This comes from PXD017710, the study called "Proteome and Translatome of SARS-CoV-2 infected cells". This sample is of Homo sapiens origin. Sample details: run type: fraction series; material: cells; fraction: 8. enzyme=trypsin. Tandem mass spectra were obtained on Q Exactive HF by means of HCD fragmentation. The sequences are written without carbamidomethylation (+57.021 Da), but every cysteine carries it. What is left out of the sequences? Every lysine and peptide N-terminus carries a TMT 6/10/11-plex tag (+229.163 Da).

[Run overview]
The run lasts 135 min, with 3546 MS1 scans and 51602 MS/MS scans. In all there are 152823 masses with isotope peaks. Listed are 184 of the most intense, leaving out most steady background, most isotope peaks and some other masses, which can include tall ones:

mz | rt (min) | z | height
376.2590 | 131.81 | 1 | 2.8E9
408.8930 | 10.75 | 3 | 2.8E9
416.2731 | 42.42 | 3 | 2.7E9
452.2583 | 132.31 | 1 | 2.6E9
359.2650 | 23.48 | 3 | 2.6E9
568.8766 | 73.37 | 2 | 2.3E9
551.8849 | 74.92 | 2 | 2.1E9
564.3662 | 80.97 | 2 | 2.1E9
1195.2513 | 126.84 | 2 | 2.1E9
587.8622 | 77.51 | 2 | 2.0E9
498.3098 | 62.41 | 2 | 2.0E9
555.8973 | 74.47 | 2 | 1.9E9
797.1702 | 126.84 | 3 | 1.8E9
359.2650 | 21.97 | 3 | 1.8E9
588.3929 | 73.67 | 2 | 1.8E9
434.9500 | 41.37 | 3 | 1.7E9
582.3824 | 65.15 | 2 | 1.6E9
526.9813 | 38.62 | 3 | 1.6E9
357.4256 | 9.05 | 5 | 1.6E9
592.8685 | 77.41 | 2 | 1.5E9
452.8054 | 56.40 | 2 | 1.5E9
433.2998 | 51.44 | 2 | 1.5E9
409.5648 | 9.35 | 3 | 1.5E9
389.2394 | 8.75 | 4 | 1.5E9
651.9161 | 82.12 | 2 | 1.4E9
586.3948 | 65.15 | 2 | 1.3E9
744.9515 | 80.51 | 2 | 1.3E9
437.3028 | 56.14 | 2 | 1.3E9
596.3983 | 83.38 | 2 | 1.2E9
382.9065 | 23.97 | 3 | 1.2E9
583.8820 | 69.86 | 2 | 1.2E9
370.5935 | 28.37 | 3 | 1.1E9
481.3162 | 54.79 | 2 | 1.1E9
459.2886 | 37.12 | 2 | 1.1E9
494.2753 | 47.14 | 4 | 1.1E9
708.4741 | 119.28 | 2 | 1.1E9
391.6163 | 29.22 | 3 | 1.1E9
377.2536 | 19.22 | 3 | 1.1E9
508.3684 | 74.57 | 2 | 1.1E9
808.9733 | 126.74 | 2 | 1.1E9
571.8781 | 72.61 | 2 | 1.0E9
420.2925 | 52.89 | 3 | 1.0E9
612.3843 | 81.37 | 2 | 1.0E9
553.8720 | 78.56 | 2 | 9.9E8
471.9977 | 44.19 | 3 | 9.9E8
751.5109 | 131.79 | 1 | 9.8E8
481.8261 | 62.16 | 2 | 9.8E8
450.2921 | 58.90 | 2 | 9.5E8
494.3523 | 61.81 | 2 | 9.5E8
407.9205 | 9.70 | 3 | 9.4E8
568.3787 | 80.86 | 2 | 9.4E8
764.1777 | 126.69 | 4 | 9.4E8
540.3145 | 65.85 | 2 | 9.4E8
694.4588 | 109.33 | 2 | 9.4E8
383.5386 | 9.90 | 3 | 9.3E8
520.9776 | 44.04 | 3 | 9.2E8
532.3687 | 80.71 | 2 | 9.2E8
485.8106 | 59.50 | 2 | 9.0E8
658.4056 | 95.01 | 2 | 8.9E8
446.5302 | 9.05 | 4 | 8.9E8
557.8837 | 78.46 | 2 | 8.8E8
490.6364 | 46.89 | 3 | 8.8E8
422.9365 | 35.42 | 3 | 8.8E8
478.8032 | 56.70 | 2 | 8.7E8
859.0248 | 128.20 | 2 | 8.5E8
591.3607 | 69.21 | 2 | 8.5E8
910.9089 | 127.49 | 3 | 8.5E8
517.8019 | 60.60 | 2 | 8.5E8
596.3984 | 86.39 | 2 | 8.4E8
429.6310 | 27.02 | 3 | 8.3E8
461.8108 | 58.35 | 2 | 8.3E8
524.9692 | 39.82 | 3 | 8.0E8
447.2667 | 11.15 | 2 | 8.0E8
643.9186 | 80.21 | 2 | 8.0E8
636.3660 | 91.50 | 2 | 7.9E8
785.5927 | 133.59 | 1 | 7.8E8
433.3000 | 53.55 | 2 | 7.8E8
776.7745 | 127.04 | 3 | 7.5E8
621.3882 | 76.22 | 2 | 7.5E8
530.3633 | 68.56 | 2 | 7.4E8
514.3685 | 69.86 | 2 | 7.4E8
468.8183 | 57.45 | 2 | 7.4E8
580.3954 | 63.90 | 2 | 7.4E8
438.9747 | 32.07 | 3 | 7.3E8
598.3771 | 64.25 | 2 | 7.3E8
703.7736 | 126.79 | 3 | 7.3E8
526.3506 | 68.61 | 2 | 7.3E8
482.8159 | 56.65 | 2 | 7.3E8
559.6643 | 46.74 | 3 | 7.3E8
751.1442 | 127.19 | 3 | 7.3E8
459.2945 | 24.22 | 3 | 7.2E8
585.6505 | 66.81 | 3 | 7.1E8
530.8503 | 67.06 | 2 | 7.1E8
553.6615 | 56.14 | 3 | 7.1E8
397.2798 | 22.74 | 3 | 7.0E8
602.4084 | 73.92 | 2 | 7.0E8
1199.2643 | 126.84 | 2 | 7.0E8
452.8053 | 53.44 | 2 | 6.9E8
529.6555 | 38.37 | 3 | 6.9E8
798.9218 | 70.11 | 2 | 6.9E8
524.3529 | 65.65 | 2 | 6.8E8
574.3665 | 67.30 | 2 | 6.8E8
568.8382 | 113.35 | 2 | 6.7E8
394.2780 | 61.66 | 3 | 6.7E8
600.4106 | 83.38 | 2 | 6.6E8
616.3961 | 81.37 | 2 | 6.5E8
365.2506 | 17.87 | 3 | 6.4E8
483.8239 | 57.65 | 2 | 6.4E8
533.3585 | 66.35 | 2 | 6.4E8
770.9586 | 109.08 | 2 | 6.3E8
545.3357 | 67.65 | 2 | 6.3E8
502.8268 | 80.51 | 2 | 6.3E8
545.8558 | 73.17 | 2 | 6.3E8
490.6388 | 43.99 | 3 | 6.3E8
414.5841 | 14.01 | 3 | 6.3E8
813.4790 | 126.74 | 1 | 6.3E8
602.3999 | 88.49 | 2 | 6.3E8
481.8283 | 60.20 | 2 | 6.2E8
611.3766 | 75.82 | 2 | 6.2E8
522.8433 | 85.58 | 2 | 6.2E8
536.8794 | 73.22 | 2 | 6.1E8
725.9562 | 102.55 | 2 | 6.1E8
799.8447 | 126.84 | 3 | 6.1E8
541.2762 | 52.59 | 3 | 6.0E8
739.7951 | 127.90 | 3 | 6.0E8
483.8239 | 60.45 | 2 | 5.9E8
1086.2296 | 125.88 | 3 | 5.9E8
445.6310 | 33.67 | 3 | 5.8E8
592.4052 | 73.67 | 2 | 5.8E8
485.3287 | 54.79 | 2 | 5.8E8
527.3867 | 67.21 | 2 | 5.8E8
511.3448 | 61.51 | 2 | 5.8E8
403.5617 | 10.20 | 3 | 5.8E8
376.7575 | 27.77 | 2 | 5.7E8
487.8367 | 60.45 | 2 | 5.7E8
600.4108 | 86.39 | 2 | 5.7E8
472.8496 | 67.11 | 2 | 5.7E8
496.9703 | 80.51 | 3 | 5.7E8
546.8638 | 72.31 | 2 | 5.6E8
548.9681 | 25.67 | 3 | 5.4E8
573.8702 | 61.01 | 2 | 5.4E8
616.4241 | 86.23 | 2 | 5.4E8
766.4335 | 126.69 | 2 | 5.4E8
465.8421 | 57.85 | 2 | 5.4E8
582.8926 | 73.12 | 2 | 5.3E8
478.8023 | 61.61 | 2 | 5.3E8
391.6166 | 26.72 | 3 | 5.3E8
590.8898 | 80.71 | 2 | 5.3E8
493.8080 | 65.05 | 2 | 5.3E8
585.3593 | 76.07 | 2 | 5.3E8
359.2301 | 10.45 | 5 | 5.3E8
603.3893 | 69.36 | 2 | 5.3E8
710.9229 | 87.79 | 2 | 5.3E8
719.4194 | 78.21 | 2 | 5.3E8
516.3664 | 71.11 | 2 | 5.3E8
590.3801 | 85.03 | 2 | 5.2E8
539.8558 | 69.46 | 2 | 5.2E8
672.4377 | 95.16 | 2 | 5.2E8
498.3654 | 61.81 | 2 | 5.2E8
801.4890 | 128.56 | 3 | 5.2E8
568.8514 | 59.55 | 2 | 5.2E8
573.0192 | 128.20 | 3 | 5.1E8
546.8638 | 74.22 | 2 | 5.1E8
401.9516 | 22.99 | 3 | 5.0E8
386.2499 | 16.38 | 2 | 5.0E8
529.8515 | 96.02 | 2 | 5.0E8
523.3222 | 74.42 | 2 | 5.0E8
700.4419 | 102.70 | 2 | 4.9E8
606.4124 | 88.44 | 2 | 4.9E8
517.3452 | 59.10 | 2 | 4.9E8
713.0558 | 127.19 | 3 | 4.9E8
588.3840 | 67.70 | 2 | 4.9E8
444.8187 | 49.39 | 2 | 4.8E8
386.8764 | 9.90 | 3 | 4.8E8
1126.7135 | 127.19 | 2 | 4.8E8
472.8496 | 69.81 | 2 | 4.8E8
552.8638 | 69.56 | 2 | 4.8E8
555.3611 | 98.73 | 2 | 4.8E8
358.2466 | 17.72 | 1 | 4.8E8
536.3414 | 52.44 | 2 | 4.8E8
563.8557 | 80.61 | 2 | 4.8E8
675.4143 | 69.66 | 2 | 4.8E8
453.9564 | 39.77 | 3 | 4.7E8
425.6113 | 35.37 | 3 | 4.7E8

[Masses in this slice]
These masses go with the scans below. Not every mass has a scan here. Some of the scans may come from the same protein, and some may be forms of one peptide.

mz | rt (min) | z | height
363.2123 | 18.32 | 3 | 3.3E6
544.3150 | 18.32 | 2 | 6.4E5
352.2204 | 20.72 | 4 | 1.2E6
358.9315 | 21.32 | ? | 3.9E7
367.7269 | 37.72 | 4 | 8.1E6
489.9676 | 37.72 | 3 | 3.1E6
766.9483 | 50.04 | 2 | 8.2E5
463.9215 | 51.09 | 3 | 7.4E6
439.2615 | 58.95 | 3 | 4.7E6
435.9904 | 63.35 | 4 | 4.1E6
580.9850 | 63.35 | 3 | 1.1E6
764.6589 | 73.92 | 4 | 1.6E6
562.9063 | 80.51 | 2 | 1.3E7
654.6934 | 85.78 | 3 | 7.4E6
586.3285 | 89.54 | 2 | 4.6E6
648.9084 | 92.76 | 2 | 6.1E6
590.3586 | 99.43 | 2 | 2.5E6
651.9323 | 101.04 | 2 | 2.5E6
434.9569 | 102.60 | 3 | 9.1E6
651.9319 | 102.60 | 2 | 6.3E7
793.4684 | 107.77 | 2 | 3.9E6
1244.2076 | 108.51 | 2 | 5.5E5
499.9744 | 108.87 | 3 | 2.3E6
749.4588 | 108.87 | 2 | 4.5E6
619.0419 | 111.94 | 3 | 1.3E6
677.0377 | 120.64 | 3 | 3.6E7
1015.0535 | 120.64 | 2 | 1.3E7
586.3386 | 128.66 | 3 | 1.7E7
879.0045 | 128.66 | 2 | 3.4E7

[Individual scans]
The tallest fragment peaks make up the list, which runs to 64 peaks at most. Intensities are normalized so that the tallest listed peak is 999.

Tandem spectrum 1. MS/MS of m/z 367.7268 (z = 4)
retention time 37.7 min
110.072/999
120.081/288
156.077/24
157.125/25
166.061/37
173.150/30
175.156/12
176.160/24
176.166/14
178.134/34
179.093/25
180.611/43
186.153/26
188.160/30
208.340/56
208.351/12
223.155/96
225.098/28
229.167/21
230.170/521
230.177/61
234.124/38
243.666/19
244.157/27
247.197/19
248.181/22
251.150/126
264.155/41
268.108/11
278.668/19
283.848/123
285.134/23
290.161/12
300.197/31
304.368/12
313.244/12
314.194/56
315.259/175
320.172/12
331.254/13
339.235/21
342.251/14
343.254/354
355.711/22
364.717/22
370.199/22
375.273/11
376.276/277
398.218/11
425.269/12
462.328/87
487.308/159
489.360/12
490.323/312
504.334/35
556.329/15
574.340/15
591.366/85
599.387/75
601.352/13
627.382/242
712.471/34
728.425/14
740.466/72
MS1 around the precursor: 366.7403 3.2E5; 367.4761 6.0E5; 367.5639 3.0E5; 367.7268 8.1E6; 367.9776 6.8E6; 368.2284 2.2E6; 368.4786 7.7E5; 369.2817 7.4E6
Annotated peaks: 376.28 y1+, 504.33 y2+, 591.37 y3+, 728.43 y4+, 364.72 y4++, 343.25 b1+, 490.32 b2+, 627.38 b3+, 314.19 b3++, 740.47 b4+, 487.31 y2-NH3+, 244.16 y2-NH3++, 574.34 y3-NH3+, 355.71 y4-H2O++, 315.26 a1+, 462.33 a2+, 599.39 a3+, 712.47 a4+, 223.16 int. HL-CO, 225.10 int. HS, 251.15 int. HL, 285.13 int. FH, 398.22 int. FHL, 110.07 immonium H, 120.08 immonium F, 230.17 intact tag
Candidates, best first: {"LFHLHSQK": "near certain"}

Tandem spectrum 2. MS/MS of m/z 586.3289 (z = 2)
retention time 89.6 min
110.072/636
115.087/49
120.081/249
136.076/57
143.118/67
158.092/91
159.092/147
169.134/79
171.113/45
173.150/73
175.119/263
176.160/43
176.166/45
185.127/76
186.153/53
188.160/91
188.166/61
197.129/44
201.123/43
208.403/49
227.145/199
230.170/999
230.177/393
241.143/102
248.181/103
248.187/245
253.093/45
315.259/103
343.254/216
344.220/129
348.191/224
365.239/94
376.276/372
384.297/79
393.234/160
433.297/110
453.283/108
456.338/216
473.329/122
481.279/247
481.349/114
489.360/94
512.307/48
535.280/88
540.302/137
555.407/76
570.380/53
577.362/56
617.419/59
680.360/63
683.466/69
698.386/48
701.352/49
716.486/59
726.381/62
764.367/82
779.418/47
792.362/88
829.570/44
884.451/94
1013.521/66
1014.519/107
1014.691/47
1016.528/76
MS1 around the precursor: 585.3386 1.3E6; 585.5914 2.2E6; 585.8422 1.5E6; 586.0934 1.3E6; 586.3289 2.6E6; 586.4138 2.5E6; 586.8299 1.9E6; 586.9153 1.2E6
Annotated peaks: 175.12 y1+, 779.42 y6+, 393.23 b1+, 540.30 b2+, 726.38 b3+, 884.45 b5+, 158.09 y1-NH3+, 365.24 a1+, 512.31 a2+, 698.39 a3+, 120.08 immonium F, 136.08 immonium Y, 159.09 immonium W, 230.17 intact tag
Candidates, best first: {"YFWTGLR": "near certain"}

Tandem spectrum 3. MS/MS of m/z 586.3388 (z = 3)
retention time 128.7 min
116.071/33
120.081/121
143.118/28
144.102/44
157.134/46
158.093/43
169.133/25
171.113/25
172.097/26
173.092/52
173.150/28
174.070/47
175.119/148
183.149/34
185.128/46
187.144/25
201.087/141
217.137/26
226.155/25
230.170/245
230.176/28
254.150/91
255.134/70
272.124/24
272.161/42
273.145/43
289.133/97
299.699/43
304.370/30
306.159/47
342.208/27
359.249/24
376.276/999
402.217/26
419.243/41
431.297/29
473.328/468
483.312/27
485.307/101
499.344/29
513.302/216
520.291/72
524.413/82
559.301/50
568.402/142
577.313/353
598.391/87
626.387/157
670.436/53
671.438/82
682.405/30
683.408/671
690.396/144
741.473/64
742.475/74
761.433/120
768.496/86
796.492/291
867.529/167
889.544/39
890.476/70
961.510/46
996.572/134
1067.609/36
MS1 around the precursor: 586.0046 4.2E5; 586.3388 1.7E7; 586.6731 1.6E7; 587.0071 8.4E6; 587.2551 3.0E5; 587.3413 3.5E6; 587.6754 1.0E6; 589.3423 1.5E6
Annotated peaks: 175.12 y1+, 306.16 y2+, 419.24 y3+, 520.29 y4+, 577.31 y5+, 690.40 y6+, 761.43 y7+, 890.48 y8+, 961.51 y9+, 513.30 b2+, 626.39 b3+, 683.41 b4+, 796.49 b5+, 867.53 b6+, 996.57 b7+, 1067.61 b8+, 158.09 y1-NH3+, 289.13 y2-NH3+, 402.22 y3-NH3+, 559.30 y5-H2O+, 485.31 a2+, 598.39 a3+, 768.50 a5+, 143.12 int. IG-CO, 157.13 int. LA-CO, 171.11 int. IG, 173.09 int. AE-CO, 185.13 int. LA, 201.09 int. AE, 254.15 int. LGT-H2O, 272.12 int. AEA, 272.16 int. LGT, 230.17 intact tag
Candidates, best first: {"PWIGLAEALGTLMR": "near certain"}

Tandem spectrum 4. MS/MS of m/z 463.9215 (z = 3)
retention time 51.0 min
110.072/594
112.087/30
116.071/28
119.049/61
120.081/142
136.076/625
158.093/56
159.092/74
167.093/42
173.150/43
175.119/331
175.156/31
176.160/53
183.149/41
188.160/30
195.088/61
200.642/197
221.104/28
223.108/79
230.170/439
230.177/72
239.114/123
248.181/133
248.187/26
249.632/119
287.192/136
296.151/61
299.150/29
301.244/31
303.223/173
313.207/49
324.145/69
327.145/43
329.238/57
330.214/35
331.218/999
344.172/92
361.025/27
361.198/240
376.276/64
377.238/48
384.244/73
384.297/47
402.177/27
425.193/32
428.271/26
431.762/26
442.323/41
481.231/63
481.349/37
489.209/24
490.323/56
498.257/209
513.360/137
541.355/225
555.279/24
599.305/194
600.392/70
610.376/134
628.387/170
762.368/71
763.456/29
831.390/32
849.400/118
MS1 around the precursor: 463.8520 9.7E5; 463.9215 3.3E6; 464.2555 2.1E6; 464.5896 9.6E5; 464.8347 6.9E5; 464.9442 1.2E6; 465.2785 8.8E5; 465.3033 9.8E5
Annotated peaks: 175.12 y1+, 361.20 y2+, 498.26 y3+, 249.63 y3++, 599.31 y4+, 762.37 y5+, 849.40 y6+, 331.22 b1+, 428.27 b2+, 541.36 b3+, 628.39 b4+, 158.09 y1-NH3+, 344.17 y2-NH3+, 481.23 y3-NH3+, 831.39 y6-H2O+, 610.38 b4-H2O+, 303.22 a1+, 513.36 a3+, 600.39 a4+, 221.10 int. TH-H2O, 239.11 int. TH, 296.15 int. HW-CO, 324.15 int. HW, 402.18 int. YTH, 425.19 int. THW, 489.21 int. SYTH, 110.07 immonium H, 112.09 immonium R-NH3, 136.08 immonium Y, 159.09 immonium W, 230.17 intact tag
Candidates, best first: {"TPLSYTHWR": "near certain"}

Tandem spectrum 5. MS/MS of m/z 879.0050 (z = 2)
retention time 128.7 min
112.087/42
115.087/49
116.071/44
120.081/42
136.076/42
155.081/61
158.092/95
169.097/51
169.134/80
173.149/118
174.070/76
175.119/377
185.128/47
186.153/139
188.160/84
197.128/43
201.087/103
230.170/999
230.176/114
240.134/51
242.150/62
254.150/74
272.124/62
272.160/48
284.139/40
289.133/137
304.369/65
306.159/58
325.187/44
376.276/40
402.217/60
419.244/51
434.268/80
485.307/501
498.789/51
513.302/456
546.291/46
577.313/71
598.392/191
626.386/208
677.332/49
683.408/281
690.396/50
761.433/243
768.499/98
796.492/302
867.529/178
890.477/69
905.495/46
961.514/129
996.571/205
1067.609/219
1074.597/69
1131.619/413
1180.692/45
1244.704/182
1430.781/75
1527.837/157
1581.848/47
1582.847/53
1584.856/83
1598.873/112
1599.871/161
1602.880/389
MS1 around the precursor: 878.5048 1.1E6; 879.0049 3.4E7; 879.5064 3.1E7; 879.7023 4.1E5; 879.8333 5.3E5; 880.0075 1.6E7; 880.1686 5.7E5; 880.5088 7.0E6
The same neutral mass as scan 3, in a different charge state and at about the same time. Recurring here: that scan's y1+, y2+, y3+, y5+, y6+, y7+, y8+ and y9+.
Annotated peaks: 175.12 y1+, 306.16 y2+, 419.24 y3+, 577.31 y5+, 690.40 y6+, 761.43 y7+, 890.48 y8+, 961.51 y9+, 1074.60 y10+, 1131.62 y11+, 1244.70 y12+, 1430.78 y13+, 513.30 b2+, 626.39 b3+, 683.41 b4+, 796.49 b5+, 867.53 b6+, 996.57 b7+, 1067.61 b8+, 1180.69 b9+, 158.09 y1-NH3+, 289.13 y2-NH3+, 402.22 y3-NH3+, 485.31 a2+, 598.39 a3+, 768.50 a5+, 185.13 int. LA, 201.09 int. AE, 242.15 int. GLA, 254.15 int. LGT-H2O, 272.12 int. AEA, 272.16 int. LGT, 112.09 immonium R-NH3, 230.17 intact tag
Candidates, best first: {"PWIGLAEALGTLMR": "near certain"}

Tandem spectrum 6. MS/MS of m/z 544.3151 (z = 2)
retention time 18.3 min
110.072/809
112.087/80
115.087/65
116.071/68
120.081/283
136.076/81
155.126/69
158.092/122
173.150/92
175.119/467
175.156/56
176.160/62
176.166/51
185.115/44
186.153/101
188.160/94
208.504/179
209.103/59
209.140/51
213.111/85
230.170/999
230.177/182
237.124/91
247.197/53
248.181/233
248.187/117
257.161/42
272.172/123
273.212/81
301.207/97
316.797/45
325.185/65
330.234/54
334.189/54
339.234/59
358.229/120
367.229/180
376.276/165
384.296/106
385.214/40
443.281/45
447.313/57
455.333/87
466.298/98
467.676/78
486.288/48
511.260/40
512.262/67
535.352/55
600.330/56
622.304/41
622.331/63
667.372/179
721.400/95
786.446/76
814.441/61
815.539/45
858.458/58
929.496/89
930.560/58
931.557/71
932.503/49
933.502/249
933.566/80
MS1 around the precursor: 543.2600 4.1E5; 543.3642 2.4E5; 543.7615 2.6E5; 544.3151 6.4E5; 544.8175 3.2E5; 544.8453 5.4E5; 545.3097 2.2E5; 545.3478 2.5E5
Annotated peaks: 175.12 y1+, 622.33 y5+, 721.40 y6+, 367.23 b1+, 466.30 b2+, 667.37 b4+, 334.19 b4++, 814.44 b5+, 158.09 y1-NH3+, 257.16 y2-NH3+, 325.19 b4-H2O++, 339.23 a1+, 786.45 a5+, 110.07 immonium H, 112.09 immonium R-NH3, 120.08 immonium F, 230.17 intact tag
Candidates, best first: {"HVSNFVR": "very likely"}

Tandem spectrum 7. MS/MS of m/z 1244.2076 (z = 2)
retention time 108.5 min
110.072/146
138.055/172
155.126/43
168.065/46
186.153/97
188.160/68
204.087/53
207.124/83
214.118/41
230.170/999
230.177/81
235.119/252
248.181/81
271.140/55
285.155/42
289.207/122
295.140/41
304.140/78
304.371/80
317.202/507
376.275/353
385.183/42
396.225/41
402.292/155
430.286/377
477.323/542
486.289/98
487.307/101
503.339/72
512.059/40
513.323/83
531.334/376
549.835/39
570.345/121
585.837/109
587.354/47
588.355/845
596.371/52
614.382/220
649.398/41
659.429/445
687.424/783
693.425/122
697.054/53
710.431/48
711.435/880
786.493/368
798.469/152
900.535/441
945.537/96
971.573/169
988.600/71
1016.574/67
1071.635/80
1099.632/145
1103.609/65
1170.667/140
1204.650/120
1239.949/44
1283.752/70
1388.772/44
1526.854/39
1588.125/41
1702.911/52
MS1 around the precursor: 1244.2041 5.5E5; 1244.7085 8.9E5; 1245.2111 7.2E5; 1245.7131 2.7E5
Annotated peaks: 376.28 y1+, 477.32 y2+, 614.38 y3+, 711.44 y4+, 798.47 y5+, 945.54 y6+, 1016.57 y7+, 1103.61 y8+, 1204.65 y9+, 1388.77 y11+, 317.20 b1+, 430.29 b2+, 531.33 b3+, 588.36 b4+, 687.42 b5+, 786.49 b6+, 900.54 b7+, 971.57 b8+, 1099.63 b9+, 1170.67 b10+, 1283.75 b11+, 596.37 y3-H2O+, 693.43 y4-H2O+, 513.32 b3-H2O+, 570.35 b4-H2O+, 289.21 a1+, 402.29 a2+, 503.34 a3+, 659.43 a5+, 1071.64 a9+, 207.12 int. PH-CO, 214.12 int. VN, 235.12 int. PH, 271.14 int. AQA, 285.16 int. VNA, 385.18 int. NAQA, 110.07 immonium H, 230.17 intact tag
Candidates, best first: {"SLTGVVNAQALTSAFSPHTK": "near certain"}

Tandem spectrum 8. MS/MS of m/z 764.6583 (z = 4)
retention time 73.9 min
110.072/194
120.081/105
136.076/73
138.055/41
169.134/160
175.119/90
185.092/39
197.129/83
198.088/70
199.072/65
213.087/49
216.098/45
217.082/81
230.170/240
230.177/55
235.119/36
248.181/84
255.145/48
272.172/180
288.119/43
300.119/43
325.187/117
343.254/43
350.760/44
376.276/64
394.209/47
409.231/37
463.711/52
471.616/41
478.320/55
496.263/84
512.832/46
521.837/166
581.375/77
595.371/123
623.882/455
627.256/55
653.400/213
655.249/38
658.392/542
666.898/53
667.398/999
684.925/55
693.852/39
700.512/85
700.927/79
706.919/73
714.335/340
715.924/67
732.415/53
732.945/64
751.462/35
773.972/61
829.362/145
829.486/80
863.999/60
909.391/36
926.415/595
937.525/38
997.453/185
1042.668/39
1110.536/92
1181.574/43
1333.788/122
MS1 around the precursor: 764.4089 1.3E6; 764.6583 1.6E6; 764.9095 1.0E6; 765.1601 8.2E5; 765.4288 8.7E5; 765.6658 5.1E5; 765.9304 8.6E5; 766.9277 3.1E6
Annotated peaks: 175.12 y1+, 272.17 y2+, 409.23 y3+, 496.26 y4+, 714.34 y6+, 829.36 y7+, 926.42 y8+, 463.71 y8++, 997.45 y9+, 1110.54 y10+, 1181.57 y11+, 343.25 b1+, 700.51 b2+, 350.76 b2++, 478.32 b5++, 1042.67 b6+, 521.84 b6++, 595.37 b7++, 623.88 b8++, 1333.79 b9+, 667.40 b9++, 715.92 b10++, 829.49 b12++, 937.53 b14++, 255.15 y2-NH3+, 909.39 y8-NH3+, 512.83 b6-H2O++, 658.39 b9-H2O++, 706.92 b10-H2O++, 864.00 b13-H2O++, 169.13 int. PV-CO, 185.09 int. PS, 197.13 int. PV, 198.09 int. QS-H2O, 199.07 int. SE-H2O, 213.09 int. PD, 216.10 int. QS, 217.08 int. SE, 235.12 int. HP, 288.12 int. SEA, 300.12 int. PDS, 325.19 int. PVQ, 655.25 int. PDSMSH, 110.07 immonium H, 120.08 immonium F, 230.17 intact tag
Candidates, best first: {"LKPSASFGSPVQSEALAPDSMSHPR with an M+1 precursor": "near certain"}

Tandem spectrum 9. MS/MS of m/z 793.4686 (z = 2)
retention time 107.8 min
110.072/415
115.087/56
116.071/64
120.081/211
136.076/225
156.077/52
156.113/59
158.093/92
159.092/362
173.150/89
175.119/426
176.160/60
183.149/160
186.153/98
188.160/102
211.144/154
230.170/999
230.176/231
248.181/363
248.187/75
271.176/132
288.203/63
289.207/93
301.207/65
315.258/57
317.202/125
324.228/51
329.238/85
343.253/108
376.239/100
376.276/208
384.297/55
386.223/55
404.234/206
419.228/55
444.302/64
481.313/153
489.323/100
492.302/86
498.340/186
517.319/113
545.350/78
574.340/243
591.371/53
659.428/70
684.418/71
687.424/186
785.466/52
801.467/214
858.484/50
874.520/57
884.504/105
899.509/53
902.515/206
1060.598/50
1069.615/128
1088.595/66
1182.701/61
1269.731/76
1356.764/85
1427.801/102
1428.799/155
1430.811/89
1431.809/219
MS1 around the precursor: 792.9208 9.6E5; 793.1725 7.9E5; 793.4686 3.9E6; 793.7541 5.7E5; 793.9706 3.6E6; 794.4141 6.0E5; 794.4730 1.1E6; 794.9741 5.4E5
Annotated peaks: 175.12 y1+, 288.20 y2+, 498.34 y4+, 684.42 y5+, 785.47 y6+, 899.51 y7+, 1069.62 y9+, 1182.70 y10+, 1269.73 y11+, 317.20 b1+, 404.23 b2+, 517.32 b3+, 574.34 b4+, 687.42 b5+, 801.47 b6+, 902.52 b7+, 1088.60 b8+, 158.09 y1-NH3+, 271.18 y2-NH3+, 481.31 y4-NH3+, 386.22 b2-H2O+, 884.50 b7-H2O+, 289.21 a1+, 376.24 a2+, 489.32 a3+, 659.43 a5+, 874.52 a7+, 1060.60 a8+, 183.15 int. PI-CO, 211.14 int. PI, 324.23 int. PII, 159.09 immonium W, 230.17 intact tag
Candidates, best first: {"SSIGLNTWPIIR": "near certain"}

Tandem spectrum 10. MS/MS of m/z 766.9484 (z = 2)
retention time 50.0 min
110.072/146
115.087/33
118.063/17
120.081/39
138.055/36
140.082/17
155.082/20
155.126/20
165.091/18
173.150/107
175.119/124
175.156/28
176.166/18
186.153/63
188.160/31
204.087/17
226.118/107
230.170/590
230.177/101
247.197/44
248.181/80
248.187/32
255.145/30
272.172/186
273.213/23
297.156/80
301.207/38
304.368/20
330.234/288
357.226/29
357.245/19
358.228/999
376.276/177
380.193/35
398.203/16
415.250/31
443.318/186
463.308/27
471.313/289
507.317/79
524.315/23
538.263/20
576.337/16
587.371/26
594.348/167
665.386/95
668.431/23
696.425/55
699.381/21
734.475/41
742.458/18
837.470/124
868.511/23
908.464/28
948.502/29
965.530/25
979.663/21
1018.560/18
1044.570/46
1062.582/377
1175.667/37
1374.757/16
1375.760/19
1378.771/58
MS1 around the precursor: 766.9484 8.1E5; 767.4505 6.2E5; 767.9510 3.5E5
Annotated peaks: 376.28 y1+, 507.32 y2+, 594.35 y3+, 665.39 y4+, 837.47 y6+, 965.53 y7+, 1062.58 y8+, 1175.67 y9+, 358.23 b1+, 471.31 b2+, 696.43 b4+, 868.51 b6+, 576.34 y3-H2O+, 948.50 y7-NH3+, 1044.57 y8-H2O+, 330.23 a1+, 443.32 a2+, 668.43 a4+, 226.12 int. PQ, 297.16 int. PQA, 398.20 int. PQAT, 230.17 intact tag
Candidates, best first: {"QIPQATASMK": "near certain"}

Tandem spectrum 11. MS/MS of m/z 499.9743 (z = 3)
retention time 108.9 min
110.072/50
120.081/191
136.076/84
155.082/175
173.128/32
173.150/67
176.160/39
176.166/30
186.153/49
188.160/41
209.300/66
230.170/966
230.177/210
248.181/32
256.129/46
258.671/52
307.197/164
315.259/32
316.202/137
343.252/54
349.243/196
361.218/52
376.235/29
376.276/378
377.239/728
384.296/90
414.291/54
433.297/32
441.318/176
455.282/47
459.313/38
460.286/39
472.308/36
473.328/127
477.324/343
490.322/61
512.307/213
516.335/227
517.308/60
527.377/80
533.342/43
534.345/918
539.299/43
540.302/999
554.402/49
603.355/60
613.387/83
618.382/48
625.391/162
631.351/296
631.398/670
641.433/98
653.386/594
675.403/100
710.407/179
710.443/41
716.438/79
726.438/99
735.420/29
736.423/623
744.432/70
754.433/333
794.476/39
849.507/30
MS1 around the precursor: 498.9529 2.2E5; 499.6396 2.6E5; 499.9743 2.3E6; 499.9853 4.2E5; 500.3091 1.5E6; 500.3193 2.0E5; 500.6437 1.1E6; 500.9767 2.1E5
Annotated peaks: 376.28 y1+, 477.32 y2+, 534.35 y3+, 631.40 y4+, 316.20 y4++, 377.24 b1+, 540.30 b2+, 653.39 b3+, 754.43 b4+, 459.31 y2-H2O+, 516.34 y3-H2O+, 258.67 y3-H2O++, 613.39 y4-H2O+, 307.20 y4-H2O++, 736.42 b4-H2O+, 849.51 b5-H2O+, 349.24 a1+, 512.31 a2+, 625.39 a3+, 726.44 a4+, 155.08 int. PG, 256.13 int. PGT, 120.08 immonium F, 136.08 immonium Y, 230.17 intact tag
Candidates, best first: {"FYLTLPGTK": "near certain"}

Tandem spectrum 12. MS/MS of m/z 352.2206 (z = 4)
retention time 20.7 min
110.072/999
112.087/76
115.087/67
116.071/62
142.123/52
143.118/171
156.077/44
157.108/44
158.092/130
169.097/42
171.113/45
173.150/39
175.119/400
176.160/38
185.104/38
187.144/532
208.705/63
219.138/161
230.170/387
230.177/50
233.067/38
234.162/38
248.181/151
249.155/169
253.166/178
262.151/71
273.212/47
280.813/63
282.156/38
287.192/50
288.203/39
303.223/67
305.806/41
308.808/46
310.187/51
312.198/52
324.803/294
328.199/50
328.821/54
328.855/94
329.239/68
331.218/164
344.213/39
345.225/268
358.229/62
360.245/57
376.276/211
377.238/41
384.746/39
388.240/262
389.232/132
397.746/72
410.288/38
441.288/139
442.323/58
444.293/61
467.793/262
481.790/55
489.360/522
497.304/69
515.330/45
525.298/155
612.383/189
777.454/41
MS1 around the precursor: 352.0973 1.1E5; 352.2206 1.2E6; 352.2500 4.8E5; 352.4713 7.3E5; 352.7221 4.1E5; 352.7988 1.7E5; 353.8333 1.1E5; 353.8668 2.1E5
Annotated peaks: 175.12 y1+, 288.20 y2+, 345.23 y3+, 444.29 y4+, 515.33 y5+, 612.38 y6+, 384.75 y7++, 441.29 y8++, 331.22 b1+, 388.24 b2+, 525.30 b3+, 397.75 b5++, 481.79 b7++, 157.11 y1-H2O+, 158.09 y1-NH3+, 328.20 y3-NH3+, 777.45 b5-NH3+, 389.23 b5-NH3++, 303.22 a1+, 360.25 a2+, 497.30 a3+, 143.12 int. AV-CO, 169.10 int. PA, 171.11 int. AV, 110.07 immonium H, 112.09 immonium R-NH3, 230.17 intact tag
Candidates, best first: {"TGHIRPAVGLR": "near certain"}

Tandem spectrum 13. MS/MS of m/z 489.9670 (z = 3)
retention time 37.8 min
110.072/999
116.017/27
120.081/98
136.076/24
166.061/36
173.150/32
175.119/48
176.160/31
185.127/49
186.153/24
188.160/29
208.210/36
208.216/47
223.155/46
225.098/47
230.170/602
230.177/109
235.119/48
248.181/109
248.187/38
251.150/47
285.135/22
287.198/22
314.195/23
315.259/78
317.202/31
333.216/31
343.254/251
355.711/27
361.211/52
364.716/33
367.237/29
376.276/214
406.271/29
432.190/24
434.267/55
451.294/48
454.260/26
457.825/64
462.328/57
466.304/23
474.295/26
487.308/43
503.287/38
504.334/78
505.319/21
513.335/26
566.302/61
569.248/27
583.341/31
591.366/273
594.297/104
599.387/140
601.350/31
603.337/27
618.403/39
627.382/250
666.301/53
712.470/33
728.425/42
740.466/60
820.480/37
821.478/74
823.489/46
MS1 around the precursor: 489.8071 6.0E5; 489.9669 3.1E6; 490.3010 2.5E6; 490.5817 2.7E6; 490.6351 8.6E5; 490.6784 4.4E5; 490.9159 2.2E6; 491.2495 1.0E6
Same neutral mass as scan 1, at another charge and at about the same time. Recurring here: that scan's b3+, b3++, b4+, y1+, y2+, y3+, y4+ and y4++.
Annotated peaks: 376.28 y1+, 504.33 y2+, 591.37 y3+, 728.43 y4+, 364.72 y4++, 343.25 b1+, 627.38 b3+, 314.20 b3++, 740.47 b4+, 487.31 y2-NH3+, 355.71 y4-H2O++, 315.26 a1+, 462.33 a2+, 599.39 a3+, 712.47 a4+, 223.16 int. HL-CO, 225.10 int. HS, 251.15 int. HL, 285.14 int. FH, 110.07 immonium H, 120.08 immonium F, 230.17 intact tag
Candidates, best first: {"LFHLHSQK": "near certain"}

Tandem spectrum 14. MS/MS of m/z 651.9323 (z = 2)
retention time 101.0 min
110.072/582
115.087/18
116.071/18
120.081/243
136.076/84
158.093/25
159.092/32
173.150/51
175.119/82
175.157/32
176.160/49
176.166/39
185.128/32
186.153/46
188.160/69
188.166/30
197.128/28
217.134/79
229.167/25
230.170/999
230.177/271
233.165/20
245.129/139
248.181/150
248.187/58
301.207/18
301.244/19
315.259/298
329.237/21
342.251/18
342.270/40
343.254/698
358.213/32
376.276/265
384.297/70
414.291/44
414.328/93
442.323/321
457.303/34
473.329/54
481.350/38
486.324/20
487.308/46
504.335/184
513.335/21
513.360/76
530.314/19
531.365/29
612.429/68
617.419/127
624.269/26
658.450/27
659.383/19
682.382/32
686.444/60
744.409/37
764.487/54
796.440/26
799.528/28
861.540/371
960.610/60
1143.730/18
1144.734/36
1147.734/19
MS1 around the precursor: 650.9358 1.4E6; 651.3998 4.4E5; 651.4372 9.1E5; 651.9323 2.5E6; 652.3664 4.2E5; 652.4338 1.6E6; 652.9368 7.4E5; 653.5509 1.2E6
Annotated peaks: 376.28 y1+, 504.34 y2+, 617.42 y3+, 764.49 y4+, 861.54 y5+, 960.61 y6+, 343.25 b1+, 442.32 b2+, 686.44 b4+, 799.53 b5+, 486.32 y2-H2O+, 487.31 y2-NH3+, 315.26 a1+, 414.33 a2+, 658.45 a4+, 197.13 int. VP, 217.13 int. PF-CO, 245.13 int. PF, 358.21 int. PFI, 120.08 immonium F, 230.17 intact tag
Candidates, best first: {"LVPFIQK": "toss-up", "LVPFLQK": "toss-up"}
The sequence fits with Ile and with Leu.

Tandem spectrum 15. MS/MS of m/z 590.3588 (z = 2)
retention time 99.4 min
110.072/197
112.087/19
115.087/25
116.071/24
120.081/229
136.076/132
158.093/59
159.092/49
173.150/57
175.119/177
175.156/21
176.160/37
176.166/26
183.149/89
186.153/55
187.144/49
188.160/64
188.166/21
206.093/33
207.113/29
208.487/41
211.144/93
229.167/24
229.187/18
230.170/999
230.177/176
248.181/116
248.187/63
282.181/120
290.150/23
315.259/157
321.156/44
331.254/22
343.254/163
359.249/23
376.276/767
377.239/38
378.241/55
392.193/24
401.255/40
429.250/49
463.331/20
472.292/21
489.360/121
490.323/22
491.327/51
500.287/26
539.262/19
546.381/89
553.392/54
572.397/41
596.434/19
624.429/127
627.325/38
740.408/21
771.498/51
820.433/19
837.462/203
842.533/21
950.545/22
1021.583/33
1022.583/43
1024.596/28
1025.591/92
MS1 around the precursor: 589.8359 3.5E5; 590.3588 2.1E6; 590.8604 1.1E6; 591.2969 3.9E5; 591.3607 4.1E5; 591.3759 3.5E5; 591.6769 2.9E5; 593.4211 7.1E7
Annotated peaks: 175.12 y1+, 627.33 y5+, 740.41 y6+, 837.46 y7+, 343.25 b1+, 553.39 b3+, 624.43 b4+, 771.50 b5+, 842.53 b6+, 158.09 y1-NH3+, 321.16 y2-NH3+, 392.19 y3-NH3+, 539.26 y4-NH3+, 820.43 y7-NH3+, 315.26 a1+, 596.43 a4+, 282.18 int. PLA, 290.15 int. AFA, 429.25 int. PLAF, 500.29 int. PLAFA, 112.09 immonium R-NH3, 120.08 immonium F, 136.08 immonium Y, 230.17 intact tag
Candidates, best first: {"LPLAFAYR": "near certain"}

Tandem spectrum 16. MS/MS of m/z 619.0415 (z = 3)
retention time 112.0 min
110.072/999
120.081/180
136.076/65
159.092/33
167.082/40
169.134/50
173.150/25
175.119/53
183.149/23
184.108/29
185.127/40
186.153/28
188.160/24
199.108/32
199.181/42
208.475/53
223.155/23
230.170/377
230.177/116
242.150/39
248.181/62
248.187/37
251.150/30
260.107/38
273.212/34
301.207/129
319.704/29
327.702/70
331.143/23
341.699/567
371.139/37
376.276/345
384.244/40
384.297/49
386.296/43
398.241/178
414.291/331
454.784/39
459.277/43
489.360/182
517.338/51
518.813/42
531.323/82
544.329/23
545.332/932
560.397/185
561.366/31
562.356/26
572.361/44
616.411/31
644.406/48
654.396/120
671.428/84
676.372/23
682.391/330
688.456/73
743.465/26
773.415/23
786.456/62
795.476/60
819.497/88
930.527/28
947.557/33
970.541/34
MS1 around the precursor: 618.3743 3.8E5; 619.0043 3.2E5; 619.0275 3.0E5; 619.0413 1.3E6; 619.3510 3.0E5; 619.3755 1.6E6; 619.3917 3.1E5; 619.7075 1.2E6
Annotated peaks: 376.28 y1+, 489.36 y2+, 560.40 y3+, 688.46 y4+, 819.50 y5+, 947.56 y6+, 301.21 b1+, 414.29 b2+, 545.33 b3+, 682.39 b4+, 341.70 b4++, 795.48 b5+, 398.24 b5++, 454.78 b6++, 518.81 b7++, 671.43 y4-NH3+, 930.53 y6-NH3+, 273.21 a1+, 386.30 a2+, 517.34 a3+, 654.40 a4+, 185.13 int. AL, 223.16 int. HL-CO, 242.15 int. LQ, 251.15 int. HL, 260.11 int. QM, 331.14 int. MQA, 110.07 immonium H, 230.17 intact tag
Candidates, best first: {"AIMHLLQMQALK": "near certain"}

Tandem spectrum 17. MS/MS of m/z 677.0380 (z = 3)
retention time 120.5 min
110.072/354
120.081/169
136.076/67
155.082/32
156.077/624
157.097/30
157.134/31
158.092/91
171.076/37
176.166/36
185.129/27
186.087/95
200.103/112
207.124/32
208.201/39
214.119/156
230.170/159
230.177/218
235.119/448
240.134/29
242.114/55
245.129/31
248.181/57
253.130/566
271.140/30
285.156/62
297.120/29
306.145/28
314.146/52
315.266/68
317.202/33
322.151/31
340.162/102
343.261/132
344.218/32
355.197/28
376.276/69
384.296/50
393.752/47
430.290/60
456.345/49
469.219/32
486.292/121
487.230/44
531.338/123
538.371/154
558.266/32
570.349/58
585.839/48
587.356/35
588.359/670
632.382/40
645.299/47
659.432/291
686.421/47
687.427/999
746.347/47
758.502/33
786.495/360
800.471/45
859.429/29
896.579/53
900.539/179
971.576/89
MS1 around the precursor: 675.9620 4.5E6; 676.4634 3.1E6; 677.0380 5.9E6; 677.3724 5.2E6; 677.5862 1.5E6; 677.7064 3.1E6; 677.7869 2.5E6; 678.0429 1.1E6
Relative to scan 7, this peptide measures about 458.31 Da lighter. Recurring here: scan 7's b1+, b2+, b3+, b4+, b5+, b6+, b7+ and b8+. Moved by the same mass: scan 7's y3+ to 156.08 (y1+ here), y4+ to 253.13 (y2+ here), y5+ to 340.16 (y3+ here), y6+ to 487.23 (y4+ here), y7+ to 558.27 (y5+ here).
Annotated peaks: 156.08 y1+, 253.13 y2+, 340.16 y3+, 487.23 y4+, 558.27 y5+, 645.30 y6+, 746.35 y7+, 859.43 y8+, 317.20 b1+, 430.29 b2+, 531.34 b3+, 588.36 b4+, 687.43 b5+, 786.50 b6+, 900.54 b7+, 971.58 b8+, 235.12 y2-H2O+, 322.15 y3-H2O+, 469.22 y4-H2O+, 314.15 y6-H2O++, 570.35 b4-H2O+, 659.43 a5+, 758.50 a6+, 157.10 int. GV, 157.13 int. AL-CO, 158.09 int. NA-CO, 185.13 int. AL, 186.09 int. NA, 200.10 int. AQ, 214.12 int. VN, 271.14 int. AQA, 285.16 int. VNA, 306.15 int. SAF, 110.07 immonium H, 120.08 immonium F, 230.17 intact tag
Candidates, best first: {"SLTGVVNAQALTSAFSPH": "near certain"}

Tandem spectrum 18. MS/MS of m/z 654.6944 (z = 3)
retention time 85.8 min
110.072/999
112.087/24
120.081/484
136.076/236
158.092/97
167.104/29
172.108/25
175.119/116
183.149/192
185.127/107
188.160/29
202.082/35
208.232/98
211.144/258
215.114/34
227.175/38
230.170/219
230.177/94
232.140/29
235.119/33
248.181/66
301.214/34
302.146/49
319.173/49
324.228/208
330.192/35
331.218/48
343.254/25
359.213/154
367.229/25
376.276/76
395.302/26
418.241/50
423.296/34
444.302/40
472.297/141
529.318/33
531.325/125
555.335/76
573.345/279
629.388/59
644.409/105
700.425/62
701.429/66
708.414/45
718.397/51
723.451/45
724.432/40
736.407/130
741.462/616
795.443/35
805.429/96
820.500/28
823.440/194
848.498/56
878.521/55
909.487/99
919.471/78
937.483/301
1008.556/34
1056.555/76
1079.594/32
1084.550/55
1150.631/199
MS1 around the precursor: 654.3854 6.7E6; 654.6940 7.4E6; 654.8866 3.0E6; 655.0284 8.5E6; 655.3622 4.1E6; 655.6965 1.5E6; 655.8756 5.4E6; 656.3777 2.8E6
Annotated peaks: 175.12 y1+, 232.14 y2+, 319.17 y3+, 418.24 y4+, 531.33 y5+, 644.41 y6+, 741.46 y7+, 878.52 y8+, 359.21 b1+, 472.30 b2+, 573.35 b3+, 736.41 b4+, 823.44 b5+, 937.48 b6+, 1084.55 b7+, 158.09 y1-NH3+, 215.11 y2-NH3+, 302.15 y3-NH3+, 723.45 y7-H2O+, 724.43 y7-NH3+, 1008.56 y9-NH3+, 555.34 b3-H2O+, 718.40 b4-H2O+, 805.43 b5-H2O+, 919.47 b6-H2O+, 331.22 a1+, 444.30 a2+, 708.41 a4+, 795.44 a5+, 909.49 a6+, 1056.56 a7+, 183.15 int. PL-CO, 202.08 int. SN, 211.14 int. PL, 227.18 int. LL, 235.12 int. HP, 324.23 int. PLL, 423.30 int. PLLV, 110.07 immonium H, 112.09 immonium R-NH3, 120.08 immonium F, 136.08 immonium Y, 230.17 intact tag
Candidates, best first: {"ELTYSNFHPLLVSGR": "near certain"}

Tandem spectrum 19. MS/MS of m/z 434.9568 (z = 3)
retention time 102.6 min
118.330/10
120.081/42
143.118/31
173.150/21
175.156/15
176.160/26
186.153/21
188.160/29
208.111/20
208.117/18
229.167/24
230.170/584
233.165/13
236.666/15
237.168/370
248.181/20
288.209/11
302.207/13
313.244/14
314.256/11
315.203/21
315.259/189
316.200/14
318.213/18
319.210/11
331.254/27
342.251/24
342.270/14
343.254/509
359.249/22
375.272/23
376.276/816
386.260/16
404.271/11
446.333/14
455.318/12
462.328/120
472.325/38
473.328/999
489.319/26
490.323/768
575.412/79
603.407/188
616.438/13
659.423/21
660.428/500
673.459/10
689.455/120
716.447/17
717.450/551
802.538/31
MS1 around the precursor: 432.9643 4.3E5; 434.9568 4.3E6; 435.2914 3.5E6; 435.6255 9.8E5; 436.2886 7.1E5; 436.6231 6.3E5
Annotated peaks: 376.28 y1+, 473.33 y2+, 237.17 y2++, 343.25 b1+, 490.32 b2+, 603.41 b3+, 660.43 b4+, 717.45 b5+, 359.25 y1-NH3+, 455.32 y2-H2O+, 315.26 a1+, 462.33 a2+, 575.41 a3+, 689.46 a5+, 120.08 immonium F, 230.17 intact tag
Candidates, best first: {"LFIGGIPK": "near certain"}

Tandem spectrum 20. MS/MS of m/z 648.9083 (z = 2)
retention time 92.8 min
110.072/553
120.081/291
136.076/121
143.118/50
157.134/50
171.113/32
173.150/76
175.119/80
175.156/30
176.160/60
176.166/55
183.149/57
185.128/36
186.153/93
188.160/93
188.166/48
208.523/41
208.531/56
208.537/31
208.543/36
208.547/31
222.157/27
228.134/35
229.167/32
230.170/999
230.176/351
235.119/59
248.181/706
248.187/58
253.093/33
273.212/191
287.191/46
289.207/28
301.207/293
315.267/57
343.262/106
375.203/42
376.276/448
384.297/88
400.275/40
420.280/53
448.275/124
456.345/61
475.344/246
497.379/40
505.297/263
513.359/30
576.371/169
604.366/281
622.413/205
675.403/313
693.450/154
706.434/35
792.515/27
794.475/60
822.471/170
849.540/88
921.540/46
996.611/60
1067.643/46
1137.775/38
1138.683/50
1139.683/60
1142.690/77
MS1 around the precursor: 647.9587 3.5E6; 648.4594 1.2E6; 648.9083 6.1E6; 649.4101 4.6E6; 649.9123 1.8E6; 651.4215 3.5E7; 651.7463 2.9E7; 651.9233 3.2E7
Annotated peaks: 376.28 y1+, 475.34 y2+, 622.41 y3+, 693.45 y4+, 792.52 y5+, 849.54 y6+, 996.61 y7+, 301.21 b1+, 448.28 b2+, 505.30 b3+, 604.37 b4+, 675.40 b5+, 822.47 b6+, 921.54 b7+, 273.21 a1+, 420.28 a2+, 576.37 a4+, 794.48 a6+, 228.13 int. GVA, 375.20 int. FGVA, 120.08 immonium F, 230.17 intact tag
Candidates, best first: {"AFGVAFVK": "near certain"}

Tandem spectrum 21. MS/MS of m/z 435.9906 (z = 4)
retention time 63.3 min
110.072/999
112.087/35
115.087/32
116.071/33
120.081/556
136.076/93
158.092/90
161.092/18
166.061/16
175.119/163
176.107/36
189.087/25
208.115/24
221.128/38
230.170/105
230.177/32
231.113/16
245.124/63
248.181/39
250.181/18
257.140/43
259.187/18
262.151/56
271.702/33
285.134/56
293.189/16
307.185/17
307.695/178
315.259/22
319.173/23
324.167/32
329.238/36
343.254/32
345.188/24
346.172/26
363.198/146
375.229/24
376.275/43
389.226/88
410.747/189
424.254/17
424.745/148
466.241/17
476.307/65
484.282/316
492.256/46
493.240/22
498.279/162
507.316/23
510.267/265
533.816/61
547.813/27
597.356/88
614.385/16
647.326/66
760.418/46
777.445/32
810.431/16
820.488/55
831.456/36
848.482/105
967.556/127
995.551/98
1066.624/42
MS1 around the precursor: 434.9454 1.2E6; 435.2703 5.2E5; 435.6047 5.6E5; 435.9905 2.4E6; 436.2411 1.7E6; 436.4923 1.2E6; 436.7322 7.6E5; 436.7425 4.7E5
Annotated peaks: 175.12 y1+, 262.15 y2+, 363.20 y3+, 510.27 y4+, 647.33 y5+, 324.17 y5++, 343.25 b1+, 250.18 b2++, 614.39 b3+, 307.70 b3++, 777.45 b4+, 389.23 b4++, 848.48 b5+, 424.75 b5++, 995.55 b6+, 498.28 b6++, 547.81 b7++, 158.09 y1-NH3+, 245.12 y2-NH3+, 345.19 y3-H2O+, 346.17 y3-NH3+, 492.26 y4-H2O+, 493.24 y4-NH3+, 597.36 b3-NH3+, 760.42 b4-NH3+, 831.46 b5-NH3+, 315.26 a1+, 820.49 a5+, 967.56 a6+, 161.09 int. TS-CO, 189.09 int. TS, 257.14 int. HF-CO, 285.13 int. HF, 110.07 immonium H, 112.09 immonium R-NH3, 120.08 immonium F, 136.08 immonium Y, 230.17 intact tag
Candidates, best first: {"IRDYAFVHFTSR": "near certain"}

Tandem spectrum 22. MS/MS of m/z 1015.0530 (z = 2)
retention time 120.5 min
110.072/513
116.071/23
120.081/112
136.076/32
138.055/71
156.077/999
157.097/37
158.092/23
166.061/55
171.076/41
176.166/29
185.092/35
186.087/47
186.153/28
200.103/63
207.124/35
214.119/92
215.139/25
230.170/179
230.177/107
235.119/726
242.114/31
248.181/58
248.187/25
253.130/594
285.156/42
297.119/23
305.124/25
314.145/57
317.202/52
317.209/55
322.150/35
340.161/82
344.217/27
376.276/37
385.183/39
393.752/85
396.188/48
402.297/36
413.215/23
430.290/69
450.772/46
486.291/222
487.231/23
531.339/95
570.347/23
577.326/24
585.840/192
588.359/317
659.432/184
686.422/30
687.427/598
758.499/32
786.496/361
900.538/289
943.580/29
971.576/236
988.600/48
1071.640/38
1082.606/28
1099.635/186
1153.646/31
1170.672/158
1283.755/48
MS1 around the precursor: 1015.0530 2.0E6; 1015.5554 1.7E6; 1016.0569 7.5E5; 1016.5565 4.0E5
The same neutral mass as scan 17, at another charge and at about the same time. The peaks in common include scan 17's b5+, b6+, b7+, b8+, y1+, y2+, y3+ and y4+.
Annotated peaks: 156.08 y1+, 253.13 y2+, 340.16 y3+, 487.23 y4+, 317.20 b1+, 430.29 b2+, 531.34 b3+, 588.36 b4+, 687.43 b5+, 786.50 b6+, 900.54 b7+, 971.58 b8+, 1099.64 b9+, 1170.67 b10+, 1283.76 b11+, 235.12 y2-H2O+, 322.15 y3-H2O+, 570.35 b4-H2O+, 1082.61 b9-NH3+, 1153.65 b10-NH3+, 402.30 a2+, 659.43 a5+, 758.50 a6+, 943.58 a8+, 1071.64 a9+, 157.10 int. GV, 158.09 int. NA-CO, 185.09 int. SP, 186.09 int. NA, 200.10 int. AQ, 214.12 int. VN, 215.14 int. LT, 285.16 int. VNA, 314.15 int. NAQ, 385.18 int. NAQA, 413.22 int. VNAQ, 110.07 immonium H, 120.08 immonium F, 230.17 intact tag
Candidates, best first: {"SLTGVVNAQALTSAFSPH": "near certain"}

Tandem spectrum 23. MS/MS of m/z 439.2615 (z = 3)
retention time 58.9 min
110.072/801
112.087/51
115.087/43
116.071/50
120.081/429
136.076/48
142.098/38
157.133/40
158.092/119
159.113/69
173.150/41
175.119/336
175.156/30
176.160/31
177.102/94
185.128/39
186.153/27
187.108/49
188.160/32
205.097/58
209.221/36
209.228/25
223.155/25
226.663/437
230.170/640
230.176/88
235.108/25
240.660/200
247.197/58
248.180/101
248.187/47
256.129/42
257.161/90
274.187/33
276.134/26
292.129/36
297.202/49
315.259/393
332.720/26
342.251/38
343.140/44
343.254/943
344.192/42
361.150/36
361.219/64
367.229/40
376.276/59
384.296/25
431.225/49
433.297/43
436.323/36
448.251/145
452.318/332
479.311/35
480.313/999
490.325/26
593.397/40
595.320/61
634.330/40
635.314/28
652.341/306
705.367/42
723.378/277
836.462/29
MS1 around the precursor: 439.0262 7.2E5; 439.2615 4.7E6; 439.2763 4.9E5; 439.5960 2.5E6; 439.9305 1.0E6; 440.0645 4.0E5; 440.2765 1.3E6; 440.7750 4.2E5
Annotated peaks: 175.12 y1+, 274.19 y2+, 361.22 y3+, 448.25 y4+, 595.32 y5+, 652.34 y6+, 723.38 y7+, 836.46 y8+, 343.25 b1+, 480.31 b2+, 240.66 b2++, 593.40 b3+, 297.20 b3++, 332.72 b4++, 158.09 y1-NH3+, 257.16 y2-NH3+, 344.19 y3-NH3+, 431.23 y4-NH3+, 634.33 y6-H2O+, 635.31 y6-NH3+, 705.37 y7-H2O+, 315.26 a1+, 452.32 a2+, 157.13 int. LA-CO, 159.11 int. SV-CO, 177.10 int. GF-CO, 185.13 int. LA, 187.11 int. SV, 205.10 int. GF, 235.11 int. FS, 276.13 int. AGF, 292.13 int. GFS, 110.07 immonium H, 112.09 immonium R-NH3, 120.08 immonium F, 230.17 intact tag
Candidates, best first: {"LHLAGFSSVR": "near certain"}

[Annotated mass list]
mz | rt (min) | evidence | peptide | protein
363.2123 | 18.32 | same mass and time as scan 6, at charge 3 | HVSNFVR | CIT
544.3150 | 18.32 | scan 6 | HVSNFVR | CIT
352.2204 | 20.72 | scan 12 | TGHIRPAVGLR | BLTP3A
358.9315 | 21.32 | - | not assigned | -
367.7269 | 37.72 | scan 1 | LFHLHSQK | LY75
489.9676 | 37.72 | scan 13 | LFHLHSQK | LY75
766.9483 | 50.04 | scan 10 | QIPQATASMK | PHGDH
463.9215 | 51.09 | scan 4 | TPLSYTHWR | LY75
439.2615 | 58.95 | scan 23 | LHLAGFSSVR | LY75
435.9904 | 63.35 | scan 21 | IRDYAFVHFTSR | RBM47
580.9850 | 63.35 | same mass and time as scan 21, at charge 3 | IRDYAFVHFTSR | RBM47
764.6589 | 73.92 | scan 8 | LKPSASFGSPVQSEALAPDSMSHPR with an M+1 precursor | BLTP3A
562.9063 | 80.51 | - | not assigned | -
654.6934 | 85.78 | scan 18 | ELTYSNFHPLLVSGR | LY75
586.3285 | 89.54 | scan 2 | YFWTGLR | LY75
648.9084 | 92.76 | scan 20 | AFGVAFVK | DOCK5
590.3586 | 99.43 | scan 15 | LPLAFAYR | CIT
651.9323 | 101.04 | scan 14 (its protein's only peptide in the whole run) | LVPFIQK (I or L uncertain) | SNX14 (or a close relative) (rests on one peptide)
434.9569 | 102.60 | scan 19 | LFIGGIPK | RBM47
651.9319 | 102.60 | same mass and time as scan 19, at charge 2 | LFIGGIPK | RBM47
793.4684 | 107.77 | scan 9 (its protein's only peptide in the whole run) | SSIGLNTWPIIR | SRR (rests on one peptide)
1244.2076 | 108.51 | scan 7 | SLTGVVNAQALTSAFSPHTK | PHGDH
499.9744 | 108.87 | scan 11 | FYLTLPGTK | DOCK5
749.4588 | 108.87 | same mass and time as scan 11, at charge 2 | FYLTLPGTK | DOCK5
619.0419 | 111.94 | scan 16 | AIMHLLQMQALK | FOCAD
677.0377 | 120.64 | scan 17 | SLTGVVNAQALTSAFSPH | PHGDH
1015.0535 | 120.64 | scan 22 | SLTGVVNAQALTSAFSPH | PHGDH
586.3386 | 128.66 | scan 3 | PWIGLAEALGTLMR | PHGDH
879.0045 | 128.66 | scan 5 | PWIGLAEALGTLMR | PHGDH

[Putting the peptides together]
- Scans 1, 2, 4, 13, 18 and 23: 5 peptides of Lymphocyte antigen 75 (LY75, O60449). These scans cover residues 75-82, 555-561, 1030-1044, 1329-1337 and 1696-1705 of its 1722 residues.
- Scans 3, 5, 7, 10, 17 and 22: 4 peptides of D-3-phosphoglycerate dehydrogenase (PHGDH, O43175). These scans cover residues 120-129 and 311-344 of its 533 residues.
- Scans 6 and 15: 2 peptides of Citron Rho-interacting kinase (CIT, O14578). These scans cover residues 72-78 and 1828-1835 of its 2027 residues.
- Scans 8 and 12: 2 peptides of Bridge-like lipid transfer protein family member 3A (BLTP3A, Q6BDS2). These scans cover residues 750-774 and 1251-1261 of its 1440 residues.
- Scans 11 and 20: 2 peptides of Dedicator of cytokinesis protein 5 (DOCK5, Q9H7D0). These scans cover residues 546-553 and 584-592 of its 1870 residues.
- Scans 19 and 21: 2 peptides of RNA-binding protein 47 (RBM47, A0AV96). These scans cover residues 153-160 and 280-291 of its 593 residues.